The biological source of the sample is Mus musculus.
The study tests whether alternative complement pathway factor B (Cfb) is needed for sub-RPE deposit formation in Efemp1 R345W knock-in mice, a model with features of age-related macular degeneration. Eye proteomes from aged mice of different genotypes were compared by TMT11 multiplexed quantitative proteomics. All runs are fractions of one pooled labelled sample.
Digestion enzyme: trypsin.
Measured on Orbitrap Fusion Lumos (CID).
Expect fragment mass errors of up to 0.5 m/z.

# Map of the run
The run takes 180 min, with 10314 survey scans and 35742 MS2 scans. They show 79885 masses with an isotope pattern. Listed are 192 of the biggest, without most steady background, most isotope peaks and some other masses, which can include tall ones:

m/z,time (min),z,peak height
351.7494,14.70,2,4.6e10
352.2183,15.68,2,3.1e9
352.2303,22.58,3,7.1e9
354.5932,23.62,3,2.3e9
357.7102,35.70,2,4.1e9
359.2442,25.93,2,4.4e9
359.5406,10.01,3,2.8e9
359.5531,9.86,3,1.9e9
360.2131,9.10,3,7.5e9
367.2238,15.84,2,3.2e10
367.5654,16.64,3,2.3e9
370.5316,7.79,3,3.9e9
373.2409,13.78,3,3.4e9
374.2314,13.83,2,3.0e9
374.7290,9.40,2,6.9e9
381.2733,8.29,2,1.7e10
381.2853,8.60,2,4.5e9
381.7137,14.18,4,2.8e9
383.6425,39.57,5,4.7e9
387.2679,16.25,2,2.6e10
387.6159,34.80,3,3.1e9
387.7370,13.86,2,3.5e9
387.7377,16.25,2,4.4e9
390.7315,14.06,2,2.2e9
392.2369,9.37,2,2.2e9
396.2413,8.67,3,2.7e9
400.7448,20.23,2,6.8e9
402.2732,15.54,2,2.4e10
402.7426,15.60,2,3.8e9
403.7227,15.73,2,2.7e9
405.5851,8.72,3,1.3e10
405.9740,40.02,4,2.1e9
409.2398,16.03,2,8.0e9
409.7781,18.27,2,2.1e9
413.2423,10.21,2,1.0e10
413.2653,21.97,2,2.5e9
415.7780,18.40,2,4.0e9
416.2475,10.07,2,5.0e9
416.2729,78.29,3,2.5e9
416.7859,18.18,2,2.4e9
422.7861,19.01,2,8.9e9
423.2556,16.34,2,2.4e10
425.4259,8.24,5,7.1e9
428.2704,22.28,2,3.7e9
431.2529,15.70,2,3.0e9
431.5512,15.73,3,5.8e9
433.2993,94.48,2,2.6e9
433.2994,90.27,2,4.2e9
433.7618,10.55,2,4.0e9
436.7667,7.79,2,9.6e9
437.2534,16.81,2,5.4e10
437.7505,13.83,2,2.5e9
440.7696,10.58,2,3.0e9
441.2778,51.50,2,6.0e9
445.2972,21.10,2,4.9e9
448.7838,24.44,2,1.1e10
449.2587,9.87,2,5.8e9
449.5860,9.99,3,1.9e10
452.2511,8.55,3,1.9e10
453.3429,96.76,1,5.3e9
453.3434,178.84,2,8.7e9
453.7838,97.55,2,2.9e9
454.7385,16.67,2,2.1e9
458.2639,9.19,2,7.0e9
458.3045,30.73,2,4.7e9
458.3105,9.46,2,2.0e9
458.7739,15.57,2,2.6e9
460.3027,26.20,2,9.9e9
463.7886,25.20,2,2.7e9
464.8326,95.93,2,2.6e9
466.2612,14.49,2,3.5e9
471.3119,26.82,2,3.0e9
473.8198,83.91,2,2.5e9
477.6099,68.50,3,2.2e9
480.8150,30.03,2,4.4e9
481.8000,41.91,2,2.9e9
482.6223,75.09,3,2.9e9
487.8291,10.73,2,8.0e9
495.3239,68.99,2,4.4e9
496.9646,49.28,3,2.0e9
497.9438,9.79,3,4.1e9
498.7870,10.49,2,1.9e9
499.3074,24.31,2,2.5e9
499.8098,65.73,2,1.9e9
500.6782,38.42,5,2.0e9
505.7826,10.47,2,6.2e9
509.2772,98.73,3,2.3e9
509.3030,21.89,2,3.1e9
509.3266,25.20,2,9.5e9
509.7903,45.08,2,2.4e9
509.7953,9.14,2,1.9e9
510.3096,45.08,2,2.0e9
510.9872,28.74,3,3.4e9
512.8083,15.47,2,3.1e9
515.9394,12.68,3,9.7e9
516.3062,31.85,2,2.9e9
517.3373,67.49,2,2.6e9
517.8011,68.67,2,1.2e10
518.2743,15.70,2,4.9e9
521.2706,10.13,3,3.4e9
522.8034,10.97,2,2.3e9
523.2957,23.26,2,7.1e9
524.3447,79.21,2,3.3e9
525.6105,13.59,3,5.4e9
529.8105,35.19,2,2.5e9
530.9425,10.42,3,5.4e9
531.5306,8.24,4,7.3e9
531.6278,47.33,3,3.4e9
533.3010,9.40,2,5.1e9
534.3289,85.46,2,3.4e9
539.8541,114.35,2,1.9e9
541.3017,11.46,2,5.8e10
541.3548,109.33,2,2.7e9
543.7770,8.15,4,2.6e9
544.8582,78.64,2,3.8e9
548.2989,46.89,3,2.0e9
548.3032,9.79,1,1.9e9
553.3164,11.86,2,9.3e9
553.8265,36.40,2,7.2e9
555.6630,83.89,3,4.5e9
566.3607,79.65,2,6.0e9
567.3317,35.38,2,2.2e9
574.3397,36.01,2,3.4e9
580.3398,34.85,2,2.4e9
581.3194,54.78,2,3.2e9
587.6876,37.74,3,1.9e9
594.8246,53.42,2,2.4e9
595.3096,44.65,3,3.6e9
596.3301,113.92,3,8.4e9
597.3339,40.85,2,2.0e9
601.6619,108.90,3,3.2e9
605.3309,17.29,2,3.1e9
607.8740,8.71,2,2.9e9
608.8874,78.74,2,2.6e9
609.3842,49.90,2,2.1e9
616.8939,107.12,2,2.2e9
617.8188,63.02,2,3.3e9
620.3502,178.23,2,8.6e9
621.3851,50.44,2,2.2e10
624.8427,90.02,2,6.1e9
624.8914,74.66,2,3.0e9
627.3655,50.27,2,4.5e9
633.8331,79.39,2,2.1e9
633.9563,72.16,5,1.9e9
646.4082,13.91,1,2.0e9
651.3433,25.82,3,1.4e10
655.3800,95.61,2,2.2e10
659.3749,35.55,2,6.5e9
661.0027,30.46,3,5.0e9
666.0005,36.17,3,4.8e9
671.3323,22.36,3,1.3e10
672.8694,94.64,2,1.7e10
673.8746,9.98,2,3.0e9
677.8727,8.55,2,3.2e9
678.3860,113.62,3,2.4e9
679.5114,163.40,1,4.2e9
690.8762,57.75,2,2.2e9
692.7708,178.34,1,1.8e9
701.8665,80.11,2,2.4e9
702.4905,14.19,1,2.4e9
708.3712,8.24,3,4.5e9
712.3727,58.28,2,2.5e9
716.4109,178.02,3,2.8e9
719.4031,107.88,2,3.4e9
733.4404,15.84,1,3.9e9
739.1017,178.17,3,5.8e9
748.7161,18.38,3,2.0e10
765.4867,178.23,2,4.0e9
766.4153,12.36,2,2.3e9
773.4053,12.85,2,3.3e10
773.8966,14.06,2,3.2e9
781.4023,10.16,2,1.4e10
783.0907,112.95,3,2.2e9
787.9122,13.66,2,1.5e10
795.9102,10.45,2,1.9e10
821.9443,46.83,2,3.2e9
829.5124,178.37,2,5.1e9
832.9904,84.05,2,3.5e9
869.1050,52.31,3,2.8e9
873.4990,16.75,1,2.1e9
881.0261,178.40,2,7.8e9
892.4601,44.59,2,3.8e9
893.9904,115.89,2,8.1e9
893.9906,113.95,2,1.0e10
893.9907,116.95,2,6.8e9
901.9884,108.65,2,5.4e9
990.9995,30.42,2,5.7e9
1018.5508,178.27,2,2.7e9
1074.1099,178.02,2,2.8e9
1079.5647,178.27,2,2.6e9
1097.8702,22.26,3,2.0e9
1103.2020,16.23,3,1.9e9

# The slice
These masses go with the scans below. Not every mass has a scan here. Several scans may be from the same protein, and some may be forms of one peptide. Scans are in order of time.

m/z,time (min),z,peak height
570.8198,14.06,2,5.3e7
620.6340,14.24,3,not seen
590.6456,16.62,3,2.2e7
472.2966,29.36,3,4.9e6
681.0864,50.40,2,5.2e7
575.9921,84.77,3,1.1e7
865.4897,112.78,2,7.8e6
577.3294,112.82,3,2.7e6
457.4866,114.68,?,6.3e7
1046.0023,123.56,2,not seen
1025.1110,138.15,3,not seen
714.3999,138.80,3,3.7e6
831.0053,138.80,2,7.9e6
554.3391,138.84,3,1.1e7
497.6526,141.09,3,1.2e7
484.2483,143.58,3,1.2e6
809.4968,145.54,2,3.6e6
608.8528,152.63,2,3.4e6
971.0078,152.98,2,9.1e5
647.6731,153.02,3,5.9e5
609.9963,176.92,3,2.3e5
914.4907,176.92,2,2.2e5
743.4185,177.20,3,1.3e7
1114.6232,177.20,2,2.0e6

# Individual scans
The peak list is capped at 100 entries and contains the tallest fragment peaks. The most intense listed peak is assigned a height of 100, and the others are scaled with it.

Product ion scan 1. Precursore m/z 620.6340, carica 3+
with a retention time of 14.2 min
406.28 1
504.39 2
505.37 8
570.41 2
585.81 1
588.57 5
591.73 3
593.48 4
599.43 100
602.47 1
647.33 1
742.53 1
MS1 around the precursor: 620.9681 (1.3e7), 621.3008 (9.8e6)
Ranking:
1) [+229.1629]-M[+15.9949]FGGSGTSSRPSSNRS [55%]
Source protein: Vimentin (Vim, P20152), if the peptide is right
Peak annotations: none

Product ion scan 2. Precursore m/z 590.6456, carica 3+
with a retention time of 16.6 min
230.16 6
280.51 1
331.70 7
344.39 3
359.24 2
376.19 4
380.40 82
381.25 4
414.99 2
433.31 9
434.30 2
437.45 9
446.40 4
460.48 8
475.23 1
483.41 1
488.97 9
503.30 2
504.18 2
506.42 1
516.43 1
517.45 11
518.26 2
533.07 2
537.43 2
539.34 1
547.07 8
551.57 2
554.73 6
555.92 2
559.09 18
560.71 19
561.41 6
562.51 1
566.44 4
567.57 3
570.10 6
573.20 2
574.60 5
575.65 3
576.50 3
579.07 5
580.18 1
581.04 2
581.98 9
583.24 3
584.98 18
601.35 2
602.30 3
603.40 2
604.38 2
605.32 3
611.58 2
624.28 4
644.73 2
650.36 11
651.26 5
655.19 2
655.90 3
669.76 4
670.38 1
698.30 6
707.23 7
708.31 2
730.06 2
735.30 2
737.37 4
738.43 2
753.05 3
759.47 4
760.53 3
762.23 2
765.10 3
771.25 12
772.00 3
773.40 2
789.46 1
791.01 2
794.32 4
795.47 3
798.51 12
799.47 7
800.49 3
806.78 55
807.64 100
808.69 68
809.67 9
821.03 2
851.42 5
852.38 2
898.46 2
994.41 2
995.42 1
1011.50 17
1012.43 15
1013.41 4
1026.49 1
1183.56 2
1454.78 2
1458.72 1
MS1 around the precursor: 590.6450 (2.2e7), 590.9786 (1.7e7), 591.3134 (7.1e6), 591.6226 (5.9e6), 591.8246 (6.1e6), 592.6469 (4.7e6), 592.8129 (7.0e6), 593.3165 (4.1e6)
Ranking:
1) [+229.1629]-K[+229.1629]GDC[+57.0215]GGSGC[+57.0215]GK[+229.1629] [99%]
Source protein: Collagen alpha-1(IV) chain (Col4a1, P02463)
Peak annotations:
376.19 y1
380.40 b3^2
433.31 y2
434.30 y2 13C
488.97 b5^2
517.45 b6^2
560.71 b7^2
584.98 parent-H2O^3
650.36 y4
651.26 y4 13C
737.37 y5
738.43 y5 13C
759.47 b3
794.32 y6
851.42 y7
852.38 y7 13C
1011.50 y8

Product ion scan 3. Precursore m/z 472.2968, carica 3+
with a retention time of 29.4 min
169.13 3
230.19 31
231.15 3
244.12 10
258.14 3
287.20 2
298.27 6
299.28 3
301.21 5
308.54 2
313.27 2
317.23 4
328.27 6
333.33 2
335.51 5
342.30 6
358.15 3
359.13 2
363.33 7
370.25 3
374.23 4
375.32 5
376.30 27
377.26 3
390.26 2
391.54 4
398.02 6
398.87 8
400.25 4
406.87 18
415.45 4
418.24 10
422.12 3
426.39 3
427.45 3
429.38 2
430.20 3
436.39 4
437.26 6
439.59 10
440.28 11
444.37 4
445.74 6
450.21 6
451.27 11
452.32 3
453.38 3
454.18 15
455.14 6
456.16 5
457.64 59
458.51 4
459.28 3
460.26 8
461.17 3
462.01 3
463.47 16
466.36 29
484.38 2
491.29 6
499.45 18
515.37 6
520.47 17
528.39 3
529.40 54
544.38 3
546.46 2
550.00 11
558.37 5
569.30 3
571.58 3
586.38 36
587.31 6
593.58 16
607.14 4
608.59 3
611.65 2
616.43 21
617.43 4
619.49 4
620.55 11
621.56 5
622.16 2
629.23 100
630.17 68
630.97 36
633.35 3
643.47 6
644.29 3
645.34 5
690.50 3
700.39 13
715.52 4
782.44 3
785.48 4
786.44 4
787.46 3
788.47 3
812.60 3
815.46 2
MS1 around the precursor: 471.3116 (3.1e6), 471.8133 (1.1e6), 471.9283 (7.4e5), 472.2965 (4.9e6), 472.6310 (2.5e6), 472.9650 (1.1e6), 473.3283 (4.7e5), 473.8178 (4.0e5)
Ranking:
1) [+229.1629]-STPAPVTRK[+229.1629] [99%]
Source protein: Ankyrin repeat domain-containing protein 33B (Ankrd33b, Q3U0L2)
Peak annotations:
376.30 y1
377.26 y1 13C
418.24 b2
451.27 y6^2
466.36 parent-H2O^3
499.45 y7^2
520.47 b8^2
550.00 y8^2
586.38 b4
587.31 b4 13C
616.43 y3-NH3
617.43 y3-NH3 13C
633.35 y3
782.44 b6

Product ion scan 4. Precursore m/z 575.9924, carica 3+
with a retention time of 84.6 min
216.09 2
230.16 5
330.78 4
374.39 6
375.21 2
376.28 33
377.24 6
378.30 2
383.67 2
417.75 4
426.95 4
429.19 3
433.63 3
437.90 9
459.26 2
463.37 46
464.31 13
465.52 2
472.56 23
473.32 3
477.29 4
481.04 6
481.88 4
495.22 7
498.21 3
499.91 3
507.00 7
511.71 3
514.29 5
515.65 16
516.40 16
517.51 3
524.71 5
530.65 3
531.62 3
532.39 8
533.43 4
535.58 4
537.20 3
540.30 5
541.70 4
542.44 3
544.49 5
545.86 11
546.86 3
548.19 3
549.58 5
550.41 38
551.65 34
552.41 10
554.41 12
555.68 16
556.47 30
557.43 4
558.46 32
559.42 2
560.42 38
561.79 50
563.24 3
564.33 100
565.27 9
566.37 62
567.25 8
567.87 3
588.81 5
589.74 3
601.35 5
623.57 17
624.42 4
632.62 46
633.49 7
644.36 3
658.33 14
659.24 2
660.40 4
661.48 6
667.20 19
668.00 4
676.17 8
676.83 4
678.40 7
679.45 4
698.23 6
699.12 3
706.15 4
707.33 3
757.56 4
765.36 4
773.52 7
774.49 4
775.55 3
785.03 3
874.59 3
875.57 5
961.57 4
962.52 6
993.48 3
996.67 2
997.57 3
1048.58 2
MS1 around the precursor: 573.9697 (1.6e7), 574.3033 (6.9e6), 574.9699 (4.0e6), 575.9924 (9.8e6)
Ranking:
1) [+229.1629]-TLLSETSSQSSK[+229.1629] [99%]
Source protein: Ubiquitin carboxyl-terminal hydrolase 24 (Usp24, B1AY13)
Peak annotations:
376.28 y1
377.24 y1 13C
437.90 b6^2
463.37 y2
464.31 y2 13C
472.56 b7-H2O^2
550.41 y3
623.57 b10-H2O^2
632.62 b10^2
667.20 b11-H2O^2
676.17 b11^2
678.40 y4
679.45 y4 13C
773.52 b5
774.49 b5 13C
874.59 b6
961.57 b7
1048.58 b8

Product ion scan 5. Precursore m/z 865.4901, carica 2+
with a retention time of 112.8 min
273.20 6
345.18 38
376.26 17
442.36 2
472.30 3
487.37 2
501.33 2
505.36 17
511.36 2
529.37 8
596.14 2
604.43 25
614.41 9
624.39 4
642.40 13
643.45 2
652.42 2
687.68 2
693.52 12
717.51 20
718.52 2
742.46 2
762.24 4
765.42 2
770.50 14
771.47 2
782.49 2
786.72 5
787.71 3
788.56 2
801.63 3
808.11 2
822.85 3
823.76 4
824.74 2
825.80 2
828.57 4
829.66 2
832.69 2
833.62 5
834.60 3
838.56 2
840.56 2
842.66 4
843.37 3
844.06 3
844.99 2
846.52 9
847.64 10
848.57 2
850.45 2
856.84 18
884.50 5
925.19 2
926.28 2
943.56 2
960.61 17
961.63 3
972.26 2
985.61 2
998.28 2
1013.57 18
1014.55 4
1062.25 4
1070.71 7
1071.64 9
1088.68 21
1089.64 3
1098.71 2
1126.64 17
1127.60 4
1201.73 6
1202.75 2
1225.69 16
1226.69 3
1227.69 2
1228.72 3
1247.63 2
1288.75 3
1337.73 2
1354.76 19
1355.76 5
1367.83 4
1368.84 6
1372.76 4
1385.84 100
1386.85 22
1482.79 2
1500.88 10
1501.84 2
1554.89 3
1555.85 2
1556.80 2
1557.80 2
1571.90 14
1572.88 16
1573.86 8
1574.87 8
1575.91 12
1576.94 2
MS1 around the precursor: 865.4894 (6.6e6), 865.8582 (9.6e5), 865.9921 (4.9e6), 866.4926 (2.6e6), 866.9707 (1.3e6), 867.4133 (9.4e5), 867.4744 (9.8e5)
Ranking:
1) [+229.1629]-DPSIQNEIVEK[+229.1629] [99%]
Source protein: Aldehyde dehydrogenase, dimeric NADP-preferring (Aldh3a1, P47739)
Peak annotations:
345.18 b1
376.26 y1
487.37 y2-H2O
501.33 a3
505.36 y2
529.37 b3
604.43 y3
614.41 a4
624.39 b4-H2O
642.40 b4
643.45 b4 13C
693.52 y10^2
717.51 y4
718.52 y4 13C
742.46 a5
770.50 b5
771.47 b5 13C
828.57 y5-H2O
829.66 y5-H2O 13C
846.52 y5
856.84 parent-H2O^2
884.50 b6
943.56 y6-NH3
960.61 y6
961.63 y6 13C
985.61 a7
1013.57 b7
1014.55 b7 13C
1070.71 y7-H2O
1071.64 y7-NH3
1088.68 y7
1089.64 y7 13C
1098.71 a8
1126.64 b8
1127.60 b8 13C
1201.73 y8
1202.75 y8 13C
1225.69 b9
1226.69 b9 13C
1288.75 y9
1354.76 b10
1355.76 b10 13C
1367.83 y10-H2O
1368.84 y10-NH3
1385.84 y10
1386.85 y10 13C

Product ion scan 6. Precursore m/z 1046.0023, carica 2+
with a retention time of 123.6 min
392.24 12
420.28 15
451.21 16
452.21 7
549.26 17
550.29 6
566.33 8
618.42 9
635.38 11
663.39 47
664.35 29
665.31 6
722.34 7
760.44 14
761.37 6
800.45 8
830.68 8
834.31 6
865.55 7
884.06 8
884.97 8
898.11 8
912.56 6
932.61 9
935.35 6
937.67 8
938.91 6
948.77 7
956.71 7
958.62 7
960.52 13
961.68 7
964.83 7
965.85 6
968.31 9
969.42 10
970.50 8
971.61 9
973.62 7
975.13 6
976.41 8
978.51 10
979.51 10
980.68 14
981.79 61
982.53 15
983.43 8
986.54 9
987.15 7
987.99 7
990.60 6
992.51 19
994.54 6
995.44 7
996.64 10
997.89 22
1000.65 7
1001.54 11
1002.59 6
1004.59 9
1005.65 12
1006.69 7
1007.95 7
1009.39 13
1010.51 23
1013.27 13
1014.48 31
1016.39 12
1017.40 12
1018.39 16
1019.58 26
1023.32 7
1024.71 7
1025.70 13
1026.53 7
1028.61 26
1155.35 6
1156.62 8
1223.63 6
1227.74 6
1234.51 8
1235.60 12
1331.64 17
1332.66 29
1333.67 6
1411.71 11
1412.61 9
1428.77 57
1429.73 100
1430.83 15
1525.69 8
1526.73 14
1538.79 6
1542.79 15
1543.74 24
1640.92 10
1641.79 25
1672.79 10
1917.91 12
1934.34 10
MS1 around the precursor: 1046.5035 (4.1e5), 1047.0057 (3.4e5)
Ranking:
1) [+229.1629]-W[+3.9949]ENPPPSNAGLEDFER [90%]
Source protein: cAMP-dependent protein kinase catalytic subunit beta (Prkacb, P68181)
Peak annotations:
392.24 a1
420.28 b1
451.21 y3
452.21 y3 13C
549.26 b2 or y4-NH3
566.33 y4
635.38 a3
663.39 b3
760.44 b4
761.37 b4 13C
865.55 y7
1234.51 y11
1331.64 y12
1411.71 y13-NH3
1412.61 y13-NH3 13C
1428.77 y13
1525.69 b12 or y14-NH3
1542.79 y14
1640.92 b13

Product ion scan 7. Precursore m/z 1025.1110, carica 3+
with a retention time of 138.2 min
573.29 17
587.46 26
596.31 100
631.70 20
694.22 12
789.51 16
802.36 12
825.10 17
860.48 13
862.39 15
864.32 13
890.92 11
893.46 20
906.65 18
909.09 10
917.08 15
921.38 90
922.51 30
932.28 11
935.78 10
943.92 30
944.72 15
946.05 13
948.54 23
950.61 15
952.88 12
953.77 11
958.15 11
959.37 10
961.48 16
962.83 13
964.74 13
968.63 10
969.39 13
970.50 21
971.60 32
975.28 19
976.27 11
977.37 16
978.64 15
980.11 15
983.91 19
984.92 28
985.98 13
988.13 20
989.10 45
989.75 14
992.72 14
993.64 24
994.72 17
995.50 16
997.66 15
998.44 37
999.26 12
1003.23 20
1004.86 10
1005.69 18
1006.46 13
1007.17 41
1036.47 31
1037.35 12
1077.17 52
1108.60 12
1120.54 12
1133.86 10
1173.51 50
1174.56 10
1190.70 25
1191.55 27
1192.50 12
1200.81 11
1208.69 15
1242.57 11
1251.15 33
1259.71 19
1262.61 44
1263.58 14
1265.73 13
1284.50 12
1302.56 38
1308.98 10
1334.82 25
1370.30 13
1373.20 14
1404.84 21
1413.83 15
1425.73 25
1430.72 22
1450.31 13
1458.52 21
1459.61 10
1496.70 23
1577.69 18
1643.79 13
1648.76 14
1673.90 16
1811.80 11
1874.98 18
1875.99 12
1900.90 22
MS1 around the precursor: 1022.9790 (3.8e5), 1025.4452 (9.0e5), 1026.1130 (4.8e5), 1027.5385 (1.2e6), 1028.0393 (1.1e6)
Ranking:
1) [+229.1629]-VEDC[+57.0215]C[+57.0215]LNAAYAFQEHDGGLC[+57.0215]QAC[+57.0215]R [99%]
Source protein: Properdin (Cfp, P11680)
Peak annotations:
573.29 b3
596.31 b8^2
694.22 y5
789.51 y13^2
825.10 y14^2
864.32 y7
893.46 b5
906.65 y15^2
921.38 y8
922.51 y8 13C
977.37 y17^2
1036.47 y9
1037.35 y9 13C
1077.17 b16^2
1120.54 b7
1173.51 y10
1190.70 b19^2
1191.55 b8
1192.50 b8 13C
1251.15 y21^2
1262.61 b9
1263.58 b9 13C
1302.56 y11
1334.82 b21^2
1370.30 b22^2
1373.20 y23^2
1425.73 b10
1430.72 y12
1450.31 b23^2
1496.70 b11
1577.69 y13
1643.79 b12
1648.76 y14
1811.80 y15
1900.90 b14

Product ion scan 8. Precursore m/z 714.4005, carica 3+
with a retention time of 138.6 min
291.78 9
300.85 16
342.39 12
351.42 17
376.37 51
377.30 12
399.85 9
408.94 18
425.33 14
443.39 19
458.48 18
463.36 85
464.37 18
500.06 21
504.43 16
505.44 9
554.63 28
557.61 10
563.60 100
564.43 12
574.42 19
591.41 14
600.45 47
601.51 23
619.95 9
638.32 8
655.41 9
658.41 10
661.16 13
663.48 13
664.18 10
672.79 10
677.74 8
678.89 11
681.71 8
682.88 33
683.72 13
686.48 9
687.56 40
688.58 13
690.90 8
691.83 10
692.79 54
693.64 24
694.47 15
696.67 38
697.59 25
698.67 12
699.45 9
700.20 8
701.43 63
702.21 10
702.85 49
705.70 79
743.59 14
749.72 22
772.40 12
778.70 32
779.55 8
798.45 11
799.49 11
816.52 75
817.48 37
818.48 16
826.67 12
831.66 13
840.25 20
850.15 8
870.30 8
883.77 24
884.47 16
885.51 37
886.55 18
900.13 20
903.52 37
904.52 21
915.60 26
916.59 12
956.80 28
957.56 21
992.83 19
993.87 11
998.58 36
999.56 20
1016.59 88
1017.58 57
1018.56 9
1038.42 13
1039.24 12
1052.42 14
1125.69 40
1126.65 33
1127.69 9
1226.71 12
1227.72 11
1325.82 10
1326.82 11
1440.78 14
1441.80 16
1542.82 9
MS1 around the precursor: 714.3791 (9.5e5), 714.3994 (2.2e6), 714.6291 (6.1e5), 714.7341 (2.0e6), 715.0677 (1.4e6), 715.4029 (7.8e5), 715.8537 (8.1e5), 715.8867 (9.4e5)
Ranking:
1) [+229.1629]-ETNLESLPLVDTHSK[+229.1629] [99%]
Source protein: Vimentin (Vim, P20152)
Peak annotations:
300.85 y3^2
351.42 y4^2
376.37 y1
377.30 y1 13C
408.94 y5^2 or b5^2
458.48 y6^2
463.36 y2
464.37 y2 13C
557.61 b8^2
563.60 y8^2
574.42 b3
600.45 y3
601.51 y3 13C
619.95 y9^2
663.48 y10^2 or b10^2
687.56 b4
688.58 b4 13C
701.43 y4
798.45 b5-H2O or y5-H2O
816.52 y5 or b5
840.25 b13^2
883.77 b14^2
885.51 b6-H2O
886.55 b6-H2O 13C
903.52 b6
904.52 b6 13C
915.60 y6
916.59 y6 13C
998.58 b7-H2O
999.56 b7-H2O 13C
1016.59 b7
1017.58 b7 13C
1125.69 y8
1126.65 y8 13C
1226.71 b9
1227.72 b9 13C
1325.82 y10 or b10
1440.78 b11

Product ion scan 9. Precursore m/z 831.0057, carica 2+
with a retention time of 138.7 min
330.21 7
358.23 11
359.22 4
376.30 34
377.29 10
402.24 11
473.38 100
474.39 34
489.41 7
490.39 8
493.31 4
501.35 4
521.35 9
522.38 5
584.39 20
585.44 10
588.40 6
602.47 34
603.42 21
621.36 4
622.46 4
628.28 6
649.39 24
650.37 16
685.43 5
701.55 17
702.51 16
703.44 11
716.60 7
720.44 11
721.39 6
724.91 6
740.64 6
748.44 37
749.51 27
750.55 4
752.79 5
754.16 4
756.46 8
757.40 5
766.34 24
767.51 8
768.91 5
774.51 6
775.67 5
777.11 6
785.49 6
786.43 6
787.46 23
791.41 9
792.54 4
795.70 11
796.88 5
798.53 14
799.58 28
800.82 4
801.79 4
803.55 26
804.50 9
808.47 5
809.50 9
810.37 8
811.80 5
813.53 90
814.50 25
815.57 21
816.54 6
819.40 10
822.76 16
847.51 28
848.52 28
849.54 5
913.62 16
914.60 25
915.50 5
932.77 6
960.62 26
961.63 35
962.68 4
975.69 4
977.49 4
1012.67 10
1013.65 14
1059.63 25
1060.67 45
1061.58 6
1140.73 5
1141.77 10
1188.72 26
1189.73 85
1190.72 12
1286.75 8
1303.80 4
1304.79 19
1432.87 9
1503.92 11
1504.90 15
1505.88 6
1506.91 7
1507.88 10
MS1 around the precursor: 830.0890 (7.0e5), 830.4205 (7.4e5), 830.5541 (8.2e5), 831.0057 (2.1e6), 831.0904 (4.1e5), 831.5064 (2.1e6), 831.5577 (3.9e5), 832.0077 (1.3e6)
Ranking:
1) [+229.1629]-QYQVVLVEPK[+229.1629] [99%]
Source protein: 2',3'-cyclic-nucleotide 3'-phosphodiesterase (Cnp, P16330)
Peak annotations:
330.21 a1
358.23 b1
376.30 y1
377.29 y1 13C
473.38 y2
474.39 y2 13C
493.31 a2
521.35 b2
584.39 y3-H2O
585.44 y3-H2O 13C
602.47 y3
621.36 a3
649.39 b3
701.55 y4
720.44 a4
748.44 b4
814.50 y5
847.51 b5
913.62 y6
960.62 b6
1012.67 y7
1059.63 b7
1140.73 y8
1188.72 b8
1286.75 y9-NH3
1303.80 y9

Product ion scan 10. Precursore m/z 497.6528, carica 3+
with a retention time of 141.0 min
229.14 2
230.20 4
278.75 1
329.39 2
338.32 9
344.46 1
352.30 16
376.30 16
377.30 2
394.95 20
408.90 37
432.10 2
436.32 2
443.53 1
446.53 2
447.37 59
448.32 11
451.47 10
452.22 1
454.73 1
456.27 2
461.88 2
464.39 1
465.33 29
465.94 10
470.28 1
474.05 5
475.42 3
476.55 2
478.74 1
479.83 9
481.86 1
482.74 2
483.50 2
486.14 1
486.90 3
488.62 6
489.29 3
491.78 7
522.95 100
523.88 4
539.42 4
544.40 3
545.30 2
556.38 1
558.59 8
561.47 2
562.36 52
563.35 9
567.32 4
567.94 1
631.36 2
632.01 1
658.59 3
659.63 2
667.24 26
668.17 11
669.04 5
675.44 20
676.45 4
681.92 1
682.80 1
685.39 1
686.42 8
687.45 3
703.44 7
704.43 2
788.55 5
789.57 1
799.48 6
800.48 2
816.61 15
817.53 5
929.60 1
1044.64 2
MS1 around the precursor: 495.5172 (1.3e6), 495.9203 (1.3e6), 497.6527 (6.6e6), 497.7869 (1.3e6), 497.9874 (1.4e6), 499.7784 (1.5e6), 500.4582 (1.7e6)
Ranking:
1) [+229.1629]-RGLFIIDAK[+229.1629] [99%]
Source protein: Peroxiredoxin-2 (Prdx2, Q61171)
Peak annotations:
338.32 y4^2
352.30 b4^2
376.30 y1
377.30 y1 13C
394.95 y5^2
408.90 b5^2
447.37 y2
448.32 y2 13C
465.33 b6^2
522.95 b7^2
539.42 b3-NH3
558.59 b8^2
562.36 y3
563.35 y3 13C
675.44 y4
676.45 y4 13C
686.42 b4-NH3
687.45 b4-NH3 13C
703.44 b4
704.43 b4 13C
788.55 y5
789.57 y5 13C
799.48 b5-NH3
800.48 b5-NH3 13C
816.61 b5
817.53 b5 13C
929.60 b6
1044.64 b7

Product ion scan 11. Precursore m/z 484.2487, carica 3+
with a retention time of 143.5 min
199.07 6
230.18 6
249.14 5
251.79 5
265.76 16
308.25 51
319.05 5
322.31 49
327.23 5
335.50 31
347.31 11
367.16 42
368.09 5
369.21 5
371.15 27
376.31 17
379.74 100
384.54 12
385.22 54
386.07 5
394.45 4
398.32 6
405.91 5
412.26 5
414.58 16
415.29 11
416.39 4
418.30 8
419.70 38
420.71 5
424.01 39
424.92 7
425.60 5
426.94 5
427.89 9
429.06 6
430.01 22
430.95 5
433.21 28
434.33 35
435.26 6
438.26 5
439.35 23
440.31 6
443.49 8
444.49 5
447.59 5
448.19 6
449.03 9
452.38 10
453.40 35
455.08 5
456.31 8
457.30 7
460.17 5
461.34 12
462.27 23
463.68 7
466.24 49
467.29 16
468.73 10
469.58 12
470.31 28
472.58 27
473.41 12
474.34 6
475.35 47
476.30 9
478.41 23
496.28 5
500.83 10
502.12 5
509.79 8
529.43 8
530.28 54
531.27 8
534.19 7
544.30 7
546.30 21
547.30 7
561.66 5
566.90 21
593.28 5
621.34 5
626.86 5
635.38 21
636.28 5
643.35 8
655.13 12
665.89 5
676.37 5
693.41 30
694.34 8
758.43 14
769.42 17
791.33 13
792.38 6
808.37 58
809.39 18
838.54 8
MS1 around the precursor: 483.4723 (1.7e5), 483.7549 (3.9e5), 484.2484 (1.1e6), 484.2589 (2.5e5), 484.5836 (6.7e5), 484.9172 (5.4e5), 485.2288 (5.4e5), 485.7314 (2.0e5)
Ranking:
1) [+229.1629]-HYLDFINHY [99%]
Source protein: Cytoplasmic dynein 1 heavy chain 1 (Dync1h1, Q9JHU4)
Peak annotations:
265.76 b2^2
319.05 y2
322.31 b3^2
347.31 y5^2
367.16 b1
368.09 b1 13C
379.74 b4^2
424.01 b8^3
433.21 y3
453.40 b5^2
461.34 y7^2
478.41 parent-H2O^3
500.83 b6-H2O^2
509.79 b6^2
530.28 b2
531.27 b2 13C
546.30 y4
547.30 y4 13C
566.90 b7^2
635.38 b8^2
643.35 b3
693.41 y5
694.34 y5 13C
758.43 b4
791.33 y6-NH3
792.38 y6-NH3 13C
808.37 y6
809.39 y6 13C

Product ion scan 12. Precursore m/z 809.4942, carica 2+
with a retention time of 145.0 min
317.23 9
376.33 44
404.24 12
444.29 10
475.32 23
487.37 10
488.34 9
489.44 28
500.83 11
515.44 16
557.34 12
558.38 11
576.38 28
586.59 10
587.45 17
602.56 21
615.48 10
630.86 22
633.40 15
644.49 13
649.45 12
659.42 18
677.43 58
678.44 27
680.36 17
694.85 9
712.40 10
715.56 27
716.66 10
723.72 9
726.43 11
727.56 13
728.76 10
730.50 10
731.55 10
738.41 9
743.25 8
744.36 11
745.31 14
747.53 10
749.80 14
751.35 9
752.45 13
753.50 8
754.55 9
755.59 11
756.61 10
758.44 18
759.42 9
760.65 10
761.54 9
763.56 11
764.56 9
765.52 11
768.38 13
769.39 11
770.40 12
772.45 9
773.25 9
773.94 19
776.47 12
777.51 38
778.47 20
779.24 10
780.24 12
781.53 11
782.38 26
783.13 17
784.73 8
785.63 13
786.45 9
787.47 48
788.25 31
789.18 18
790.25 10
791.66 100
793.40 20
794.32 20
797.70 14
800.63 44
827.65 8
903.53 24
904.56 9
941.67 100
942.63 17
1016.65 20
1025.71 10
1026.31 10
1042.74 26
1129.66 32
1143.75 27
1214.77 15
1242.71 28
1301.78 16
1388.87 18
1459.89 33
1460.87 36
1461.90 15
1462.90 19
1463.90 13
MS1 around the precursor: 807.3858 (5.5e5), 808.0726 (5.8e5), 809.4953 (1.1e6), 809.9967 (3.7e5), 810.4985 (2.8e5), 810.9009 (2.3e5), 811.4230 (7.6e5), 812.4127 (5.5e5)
Ranking:
1) [+229.1629]-SSATTPELLLK[+229.1629] [99%]
Source protein: Cytoplasmic dynein 1 heavy chain 1 (Dync1h1, Q9JHU4)
Peak annotations:
317.23 b1
376.33 y1 or a2
404.24 b2
475.32 b3
489.44 y2
576.38 b4
602.56 y3
659.42 b5-H2O
677.43 b5
678.44 b5 13C
715.56 y4
716.66 y4 13C
800.63 parent-H2O^2
903.53 b7
904.56 b7 13C
941.67 y6
942.63 y6 13C
1016.65 b8
1025.71 y7-NH3
1042.74 y7
1129.66 b9
1143.75 y8
1214.77 y9
1242.71 b10
1301.78 y10

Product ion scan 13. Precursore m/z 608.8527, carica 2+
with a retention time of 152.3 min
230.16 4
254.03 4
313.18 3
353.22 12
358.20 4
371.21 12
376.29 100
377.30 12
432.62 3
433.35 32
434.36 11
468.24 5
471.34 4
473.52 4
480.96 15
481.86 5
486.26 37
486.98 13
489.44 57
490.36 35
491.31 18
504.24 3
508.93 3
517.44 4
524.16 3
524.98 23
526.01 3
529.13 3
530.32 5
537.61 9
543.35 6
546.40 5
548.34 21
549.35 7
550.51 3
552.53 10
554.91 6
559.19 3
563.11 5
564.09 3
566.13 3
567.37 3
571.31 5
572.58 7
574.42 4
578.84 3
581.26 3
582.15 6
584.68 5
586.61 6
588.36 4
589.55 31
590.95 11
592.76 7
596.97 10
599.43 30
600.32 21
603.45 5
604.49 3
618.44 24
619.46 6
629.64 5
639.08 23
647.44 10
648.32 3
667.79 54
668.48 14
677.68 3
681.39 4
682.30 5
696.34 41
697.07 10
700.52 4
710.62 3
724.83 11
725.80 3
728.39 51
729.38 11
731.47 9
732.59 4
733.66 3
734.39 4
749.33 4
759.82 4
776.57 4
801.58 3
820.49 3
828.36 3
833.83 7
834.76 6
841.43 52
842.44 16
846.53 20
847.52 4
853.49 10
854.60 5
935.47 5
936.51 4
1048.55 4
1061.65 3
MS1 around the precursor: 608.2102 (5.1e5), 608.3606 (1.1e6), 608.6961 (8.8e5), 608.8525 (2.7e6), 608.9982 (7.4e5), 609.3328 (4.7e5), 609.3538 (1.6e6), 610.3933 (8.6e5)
Ranking:
1) [+42.0106]-AASVDLELK[+229.1629] [99%]
Source protein: Prefoldin subunit 1 (Pfdn1, Q9CWM4)
Peak annotations:
353.22 b4-H2O
371.21 b4
376.29 y1
377.30 y1 13C
468.24 b5-H2O
471.34 y2-H2O
486.26 b5
489.44 y2
552.53 y8^2
581.26 b6-H2O
599.43 b6
618.44 y3
619.46 y3 13C
728.39 b7
729.38 b7 13C
731.47 y4
732.59 y4 13C
841.43 b8
842.44 b8 13C
846.53 y5
847.52 y5 13C

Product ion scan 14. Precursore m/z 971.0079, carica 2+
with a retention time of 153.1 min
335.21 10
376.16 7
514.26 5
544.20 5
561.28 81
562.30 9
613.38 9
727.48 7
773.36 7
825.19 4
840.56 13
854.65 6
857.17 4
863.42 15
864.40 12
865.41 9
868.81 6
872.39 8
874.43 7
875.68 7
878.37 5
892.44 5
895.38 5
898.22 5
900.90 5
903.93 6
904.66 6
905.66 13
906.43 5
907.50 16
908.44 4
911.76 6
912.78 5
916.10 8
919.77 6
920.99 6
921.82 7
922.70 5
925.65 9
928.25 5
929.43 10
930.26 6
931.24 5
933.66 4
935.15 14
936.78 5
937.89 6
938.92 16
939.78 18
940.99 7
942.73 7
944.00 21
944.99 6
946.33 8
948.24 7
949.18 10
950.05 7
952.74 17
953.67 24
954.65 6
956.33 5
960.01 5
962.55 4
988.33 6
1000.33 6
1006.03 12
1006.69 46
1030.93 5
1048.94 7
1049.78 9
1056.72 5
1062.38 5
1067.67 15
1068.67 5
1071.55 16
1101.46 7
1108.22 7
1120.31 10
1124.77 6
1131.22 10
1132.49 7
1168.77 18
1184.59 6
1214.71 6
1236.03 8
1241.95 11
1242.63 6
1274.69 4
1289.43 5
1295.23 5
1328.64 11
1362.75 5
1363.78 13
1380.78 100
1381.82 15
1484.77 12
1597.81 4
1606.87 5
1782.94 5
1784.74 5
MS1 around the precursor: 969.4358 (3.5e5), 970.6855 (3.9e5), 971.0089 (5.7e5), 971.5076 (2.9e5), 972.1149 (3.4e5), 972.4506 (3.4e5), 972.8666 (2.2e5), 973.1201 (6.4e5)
Ranking:
1) [+229.1629]-NIGVNLLNTPDPEC[+57.0215]R [99%]
Source protein: KN motif and ankyrin repeat domain-containing protein 4 (Kank4, Q6P9J5)
Peak annotations:
335.21 y2
514.26 b3
544.20 y4-NH3
561.28 y4
562.30 y4 13C
613.38 b4
727.48 b5
773.36 y6
840.56 b6
874.43 y7
925.65 a7
953.67 b7
954.65 b7 13C
1049.78 b8-H2O
1067.67 b8
1068.67 b8 13C
1101.46 y9
1168.77 b9
1214.71 y10
1328.64 y11
1362.75 b11-H2O
1363.78 b11-NH3
1380.78 b11
1381.82 b11 13C
1484.77 y13
1597.81 y14
1606.87 b13

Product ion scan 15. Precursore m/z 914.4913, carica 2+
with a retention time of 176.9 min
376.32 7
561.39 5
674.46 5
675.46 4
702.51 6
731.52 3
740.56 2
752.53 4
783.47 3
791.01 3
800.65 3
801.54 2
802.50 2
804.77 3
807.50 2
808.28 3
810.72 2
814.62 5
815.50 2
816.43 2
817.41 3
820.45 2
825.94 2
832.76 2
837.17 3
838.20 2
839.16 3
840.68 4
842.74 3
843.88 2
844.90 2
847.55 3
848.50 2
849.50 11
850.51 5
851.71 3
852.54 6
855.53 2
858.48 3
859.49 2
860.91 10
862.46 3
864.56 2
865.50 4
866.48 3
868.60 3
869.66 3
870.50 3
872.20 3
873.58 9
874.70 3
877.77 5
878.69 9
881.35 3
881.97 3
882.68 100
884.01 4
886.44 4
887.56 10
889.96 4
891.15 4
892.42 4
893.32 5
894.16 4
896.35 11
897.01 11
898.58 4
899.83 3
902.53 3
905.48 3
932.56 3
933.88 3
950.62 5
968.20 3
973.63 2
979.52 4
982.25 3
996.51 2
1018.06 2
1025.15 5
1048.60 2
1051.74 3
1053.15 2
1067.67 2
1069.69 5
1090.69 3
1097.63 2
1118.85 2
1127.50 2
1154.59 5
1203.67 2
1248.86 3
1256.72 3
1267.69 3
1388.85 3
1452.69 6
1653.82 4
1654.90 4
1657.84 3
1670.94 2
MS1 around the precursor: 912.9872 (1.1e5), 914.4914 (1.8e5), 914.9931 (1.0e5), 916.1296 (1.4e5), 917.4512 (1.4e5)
Ranking:
1) [+229.1629]-MSILGM[+15.9949]TPGFGDK[+229.1629] [85%]
Source protein: Glutamate dehydrogenase 1, mitochondrial (Glud1, P26443)
Peak annotations:
376.32 y1
561.39 b3
674.46 b4
731.52 b5
752.53 y5
849.50 y6
878.69 b6
932.56 y7-H2O
950.62 y7
979.52 b7
1048.60 a8
1097.63 y8
1154.59 y9
1267.69 y10
1452.69 b12

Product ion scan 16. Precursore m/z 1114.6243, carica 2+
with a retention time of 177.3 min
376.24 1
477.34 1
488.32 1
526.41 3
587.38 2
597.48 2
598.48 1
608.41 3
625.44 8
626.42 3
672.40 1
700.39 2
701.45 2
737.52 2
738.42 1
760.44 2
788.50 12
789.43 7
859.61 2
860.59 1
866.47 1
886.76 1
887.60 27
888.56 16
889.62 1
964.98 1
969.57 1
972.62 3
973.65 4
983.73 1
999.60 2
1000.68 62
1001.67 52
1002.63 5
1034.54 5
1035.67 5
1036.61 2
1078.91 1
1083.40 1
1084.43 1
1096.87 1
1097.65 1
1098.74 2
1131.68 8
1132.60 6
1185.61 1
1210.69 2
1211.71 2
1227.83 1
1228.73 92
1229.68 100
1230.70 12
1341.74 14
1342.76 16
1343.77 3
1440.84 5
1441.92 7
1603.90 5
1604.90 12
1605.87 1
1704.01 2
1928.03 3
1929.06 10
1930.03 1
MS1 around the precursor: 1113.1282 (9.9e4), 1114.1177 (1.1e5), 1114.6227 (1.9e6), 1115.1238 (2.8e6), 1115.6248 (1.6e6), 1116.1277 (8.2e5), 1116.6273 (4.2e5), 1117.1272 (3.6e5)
Ranking:
1) [+229.1629]-APQVYVLPPPAEEMTK[+229.1629] [99%]
Source protein: Ig-like domain-containing protein (Q9D8L4)
Peak annotations:
477.34 y2
526.41 b3
597.48 a4
625.44 b4
626.42 b4 13C
737.52 y4
738.42 y4 13C
788.50 b5
789.43 b5 13C
859.61 a6
866.47 y5
887.60 b6
888.56 b6 13C
972.62 a7
1000.68 b7
1034.54 y7
1131.68 y8
1132.60 y8 13C
1210.69 y9-H2O
1211.71 y9-NH3
1228.73 y9
1341.74 y10
1440.84 y11
1928.03 y15

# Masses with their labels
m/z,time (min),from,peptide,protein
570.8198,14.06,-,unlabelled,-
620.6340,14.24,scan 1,[+229.1629]-M[+15.9949]FGGSGTSSRPSSNRS (uncertain),"Vim, if the peptide is right"
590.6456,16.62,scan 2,[+229.1629]-K[+229.1629]GDC[+57.0215]GGSGC[+57.0215]GK[+229.1629],Col4a1
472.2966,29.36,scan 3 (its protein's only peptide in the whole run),[+229.1629]-STPAPVTRK[+229.1629],Ankrd33b (rests on one peptide)
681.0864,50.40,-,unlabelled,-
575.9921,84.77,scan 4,[+229.1629]-TLLSETSSQSSK[+229.1629],Usp24
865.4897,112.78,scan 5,[+229.1629]-DPSIQNEIVEK[+229.1629],Aldh3a1
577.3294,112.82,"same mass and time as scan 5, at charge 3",[+229.1629]-DPSIQNEIVEK[+229.1629],Aldh3a1
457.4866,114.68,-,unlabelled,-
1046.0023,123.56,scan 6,[+229.1629]-W[+3.9949]ENPPPSNAGLEDFER,Prkacb
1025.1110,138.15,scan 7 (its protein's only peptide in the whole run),[+229.1629]-VEDC[+57.0215]C[+57.0215]LNAAYAFQEHDGGLC[+57.0215]QAC[+57.0215]R,Cfp (rests on one peptide)
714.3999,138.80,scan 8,[+229.1629]-ETNLESLPLVDTHSK[+229.1629],Vim
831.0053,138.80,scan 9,[+229.1629]-QYQVVLVEPK[+229.1629],Cnp
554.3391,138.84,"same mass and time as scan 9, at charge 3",[+229.1629]-QYQVVLVEPK[+229.1629],Cnp
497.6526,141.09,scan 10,[+229.1629]-RGLFIIDAK[+229.1629],Prdx2
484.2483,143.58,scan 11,[+229.1629]-HYLDFINHY,Dync1h1
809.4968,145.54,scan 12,[+229.1629]-SSATTPELLLK[+229.1629],Dync1h1
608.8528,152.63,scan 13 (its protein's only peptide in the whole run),[+42.0106]-AASVDLELK[+229.1629],Pfdn1 (rests on one peptide)
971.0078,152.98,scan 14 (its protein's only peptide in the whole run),[+229.1629]-NIGVNLLNTPDPEC[+57.0215]R,Kank4 (rests on one peptide)
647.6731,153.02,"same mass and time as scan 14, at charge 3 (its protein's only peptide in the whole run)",[+229.1629]-NIGVNLLNTPDPEC[+57.0215]R,Kank4 (rests on one peptide)
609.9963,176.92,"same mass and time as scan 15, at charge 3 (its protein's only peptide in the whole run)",[+229.1629]-MSILGM[+15.9949]TPGFGDK[+229.1629],Glud1 (rests on one peptide)
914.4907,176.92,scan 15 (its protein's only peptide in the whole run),[+229.1629]-MSILGM[+15.9949]TPGFGDK[+229.1629],Glud1 (rests on one peptide)
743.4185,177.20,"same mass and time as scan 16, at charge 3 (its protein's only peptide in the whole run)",[+229.1629]-APQVYVLPPPAEEMTK[+229.1629],Ig-like domain-containing protein (Q9D8L4) (rests on one peptide)
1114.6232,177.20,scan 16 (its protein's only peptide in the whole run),[+229.1629]-APQVYVLPPPAEEMTK[+229.1629],Ig-like domain-containing protein (Q9D8L4) (rests on one peptide)

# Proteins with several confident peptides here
- Scans 11 and 12: 2 peptides of Cytoplasmic dynein 1 heavy chain 1 (Dync1h1, Q9JHU4). These scans cover residues 2621-2631 and 3173-3181 of its 4644 residues.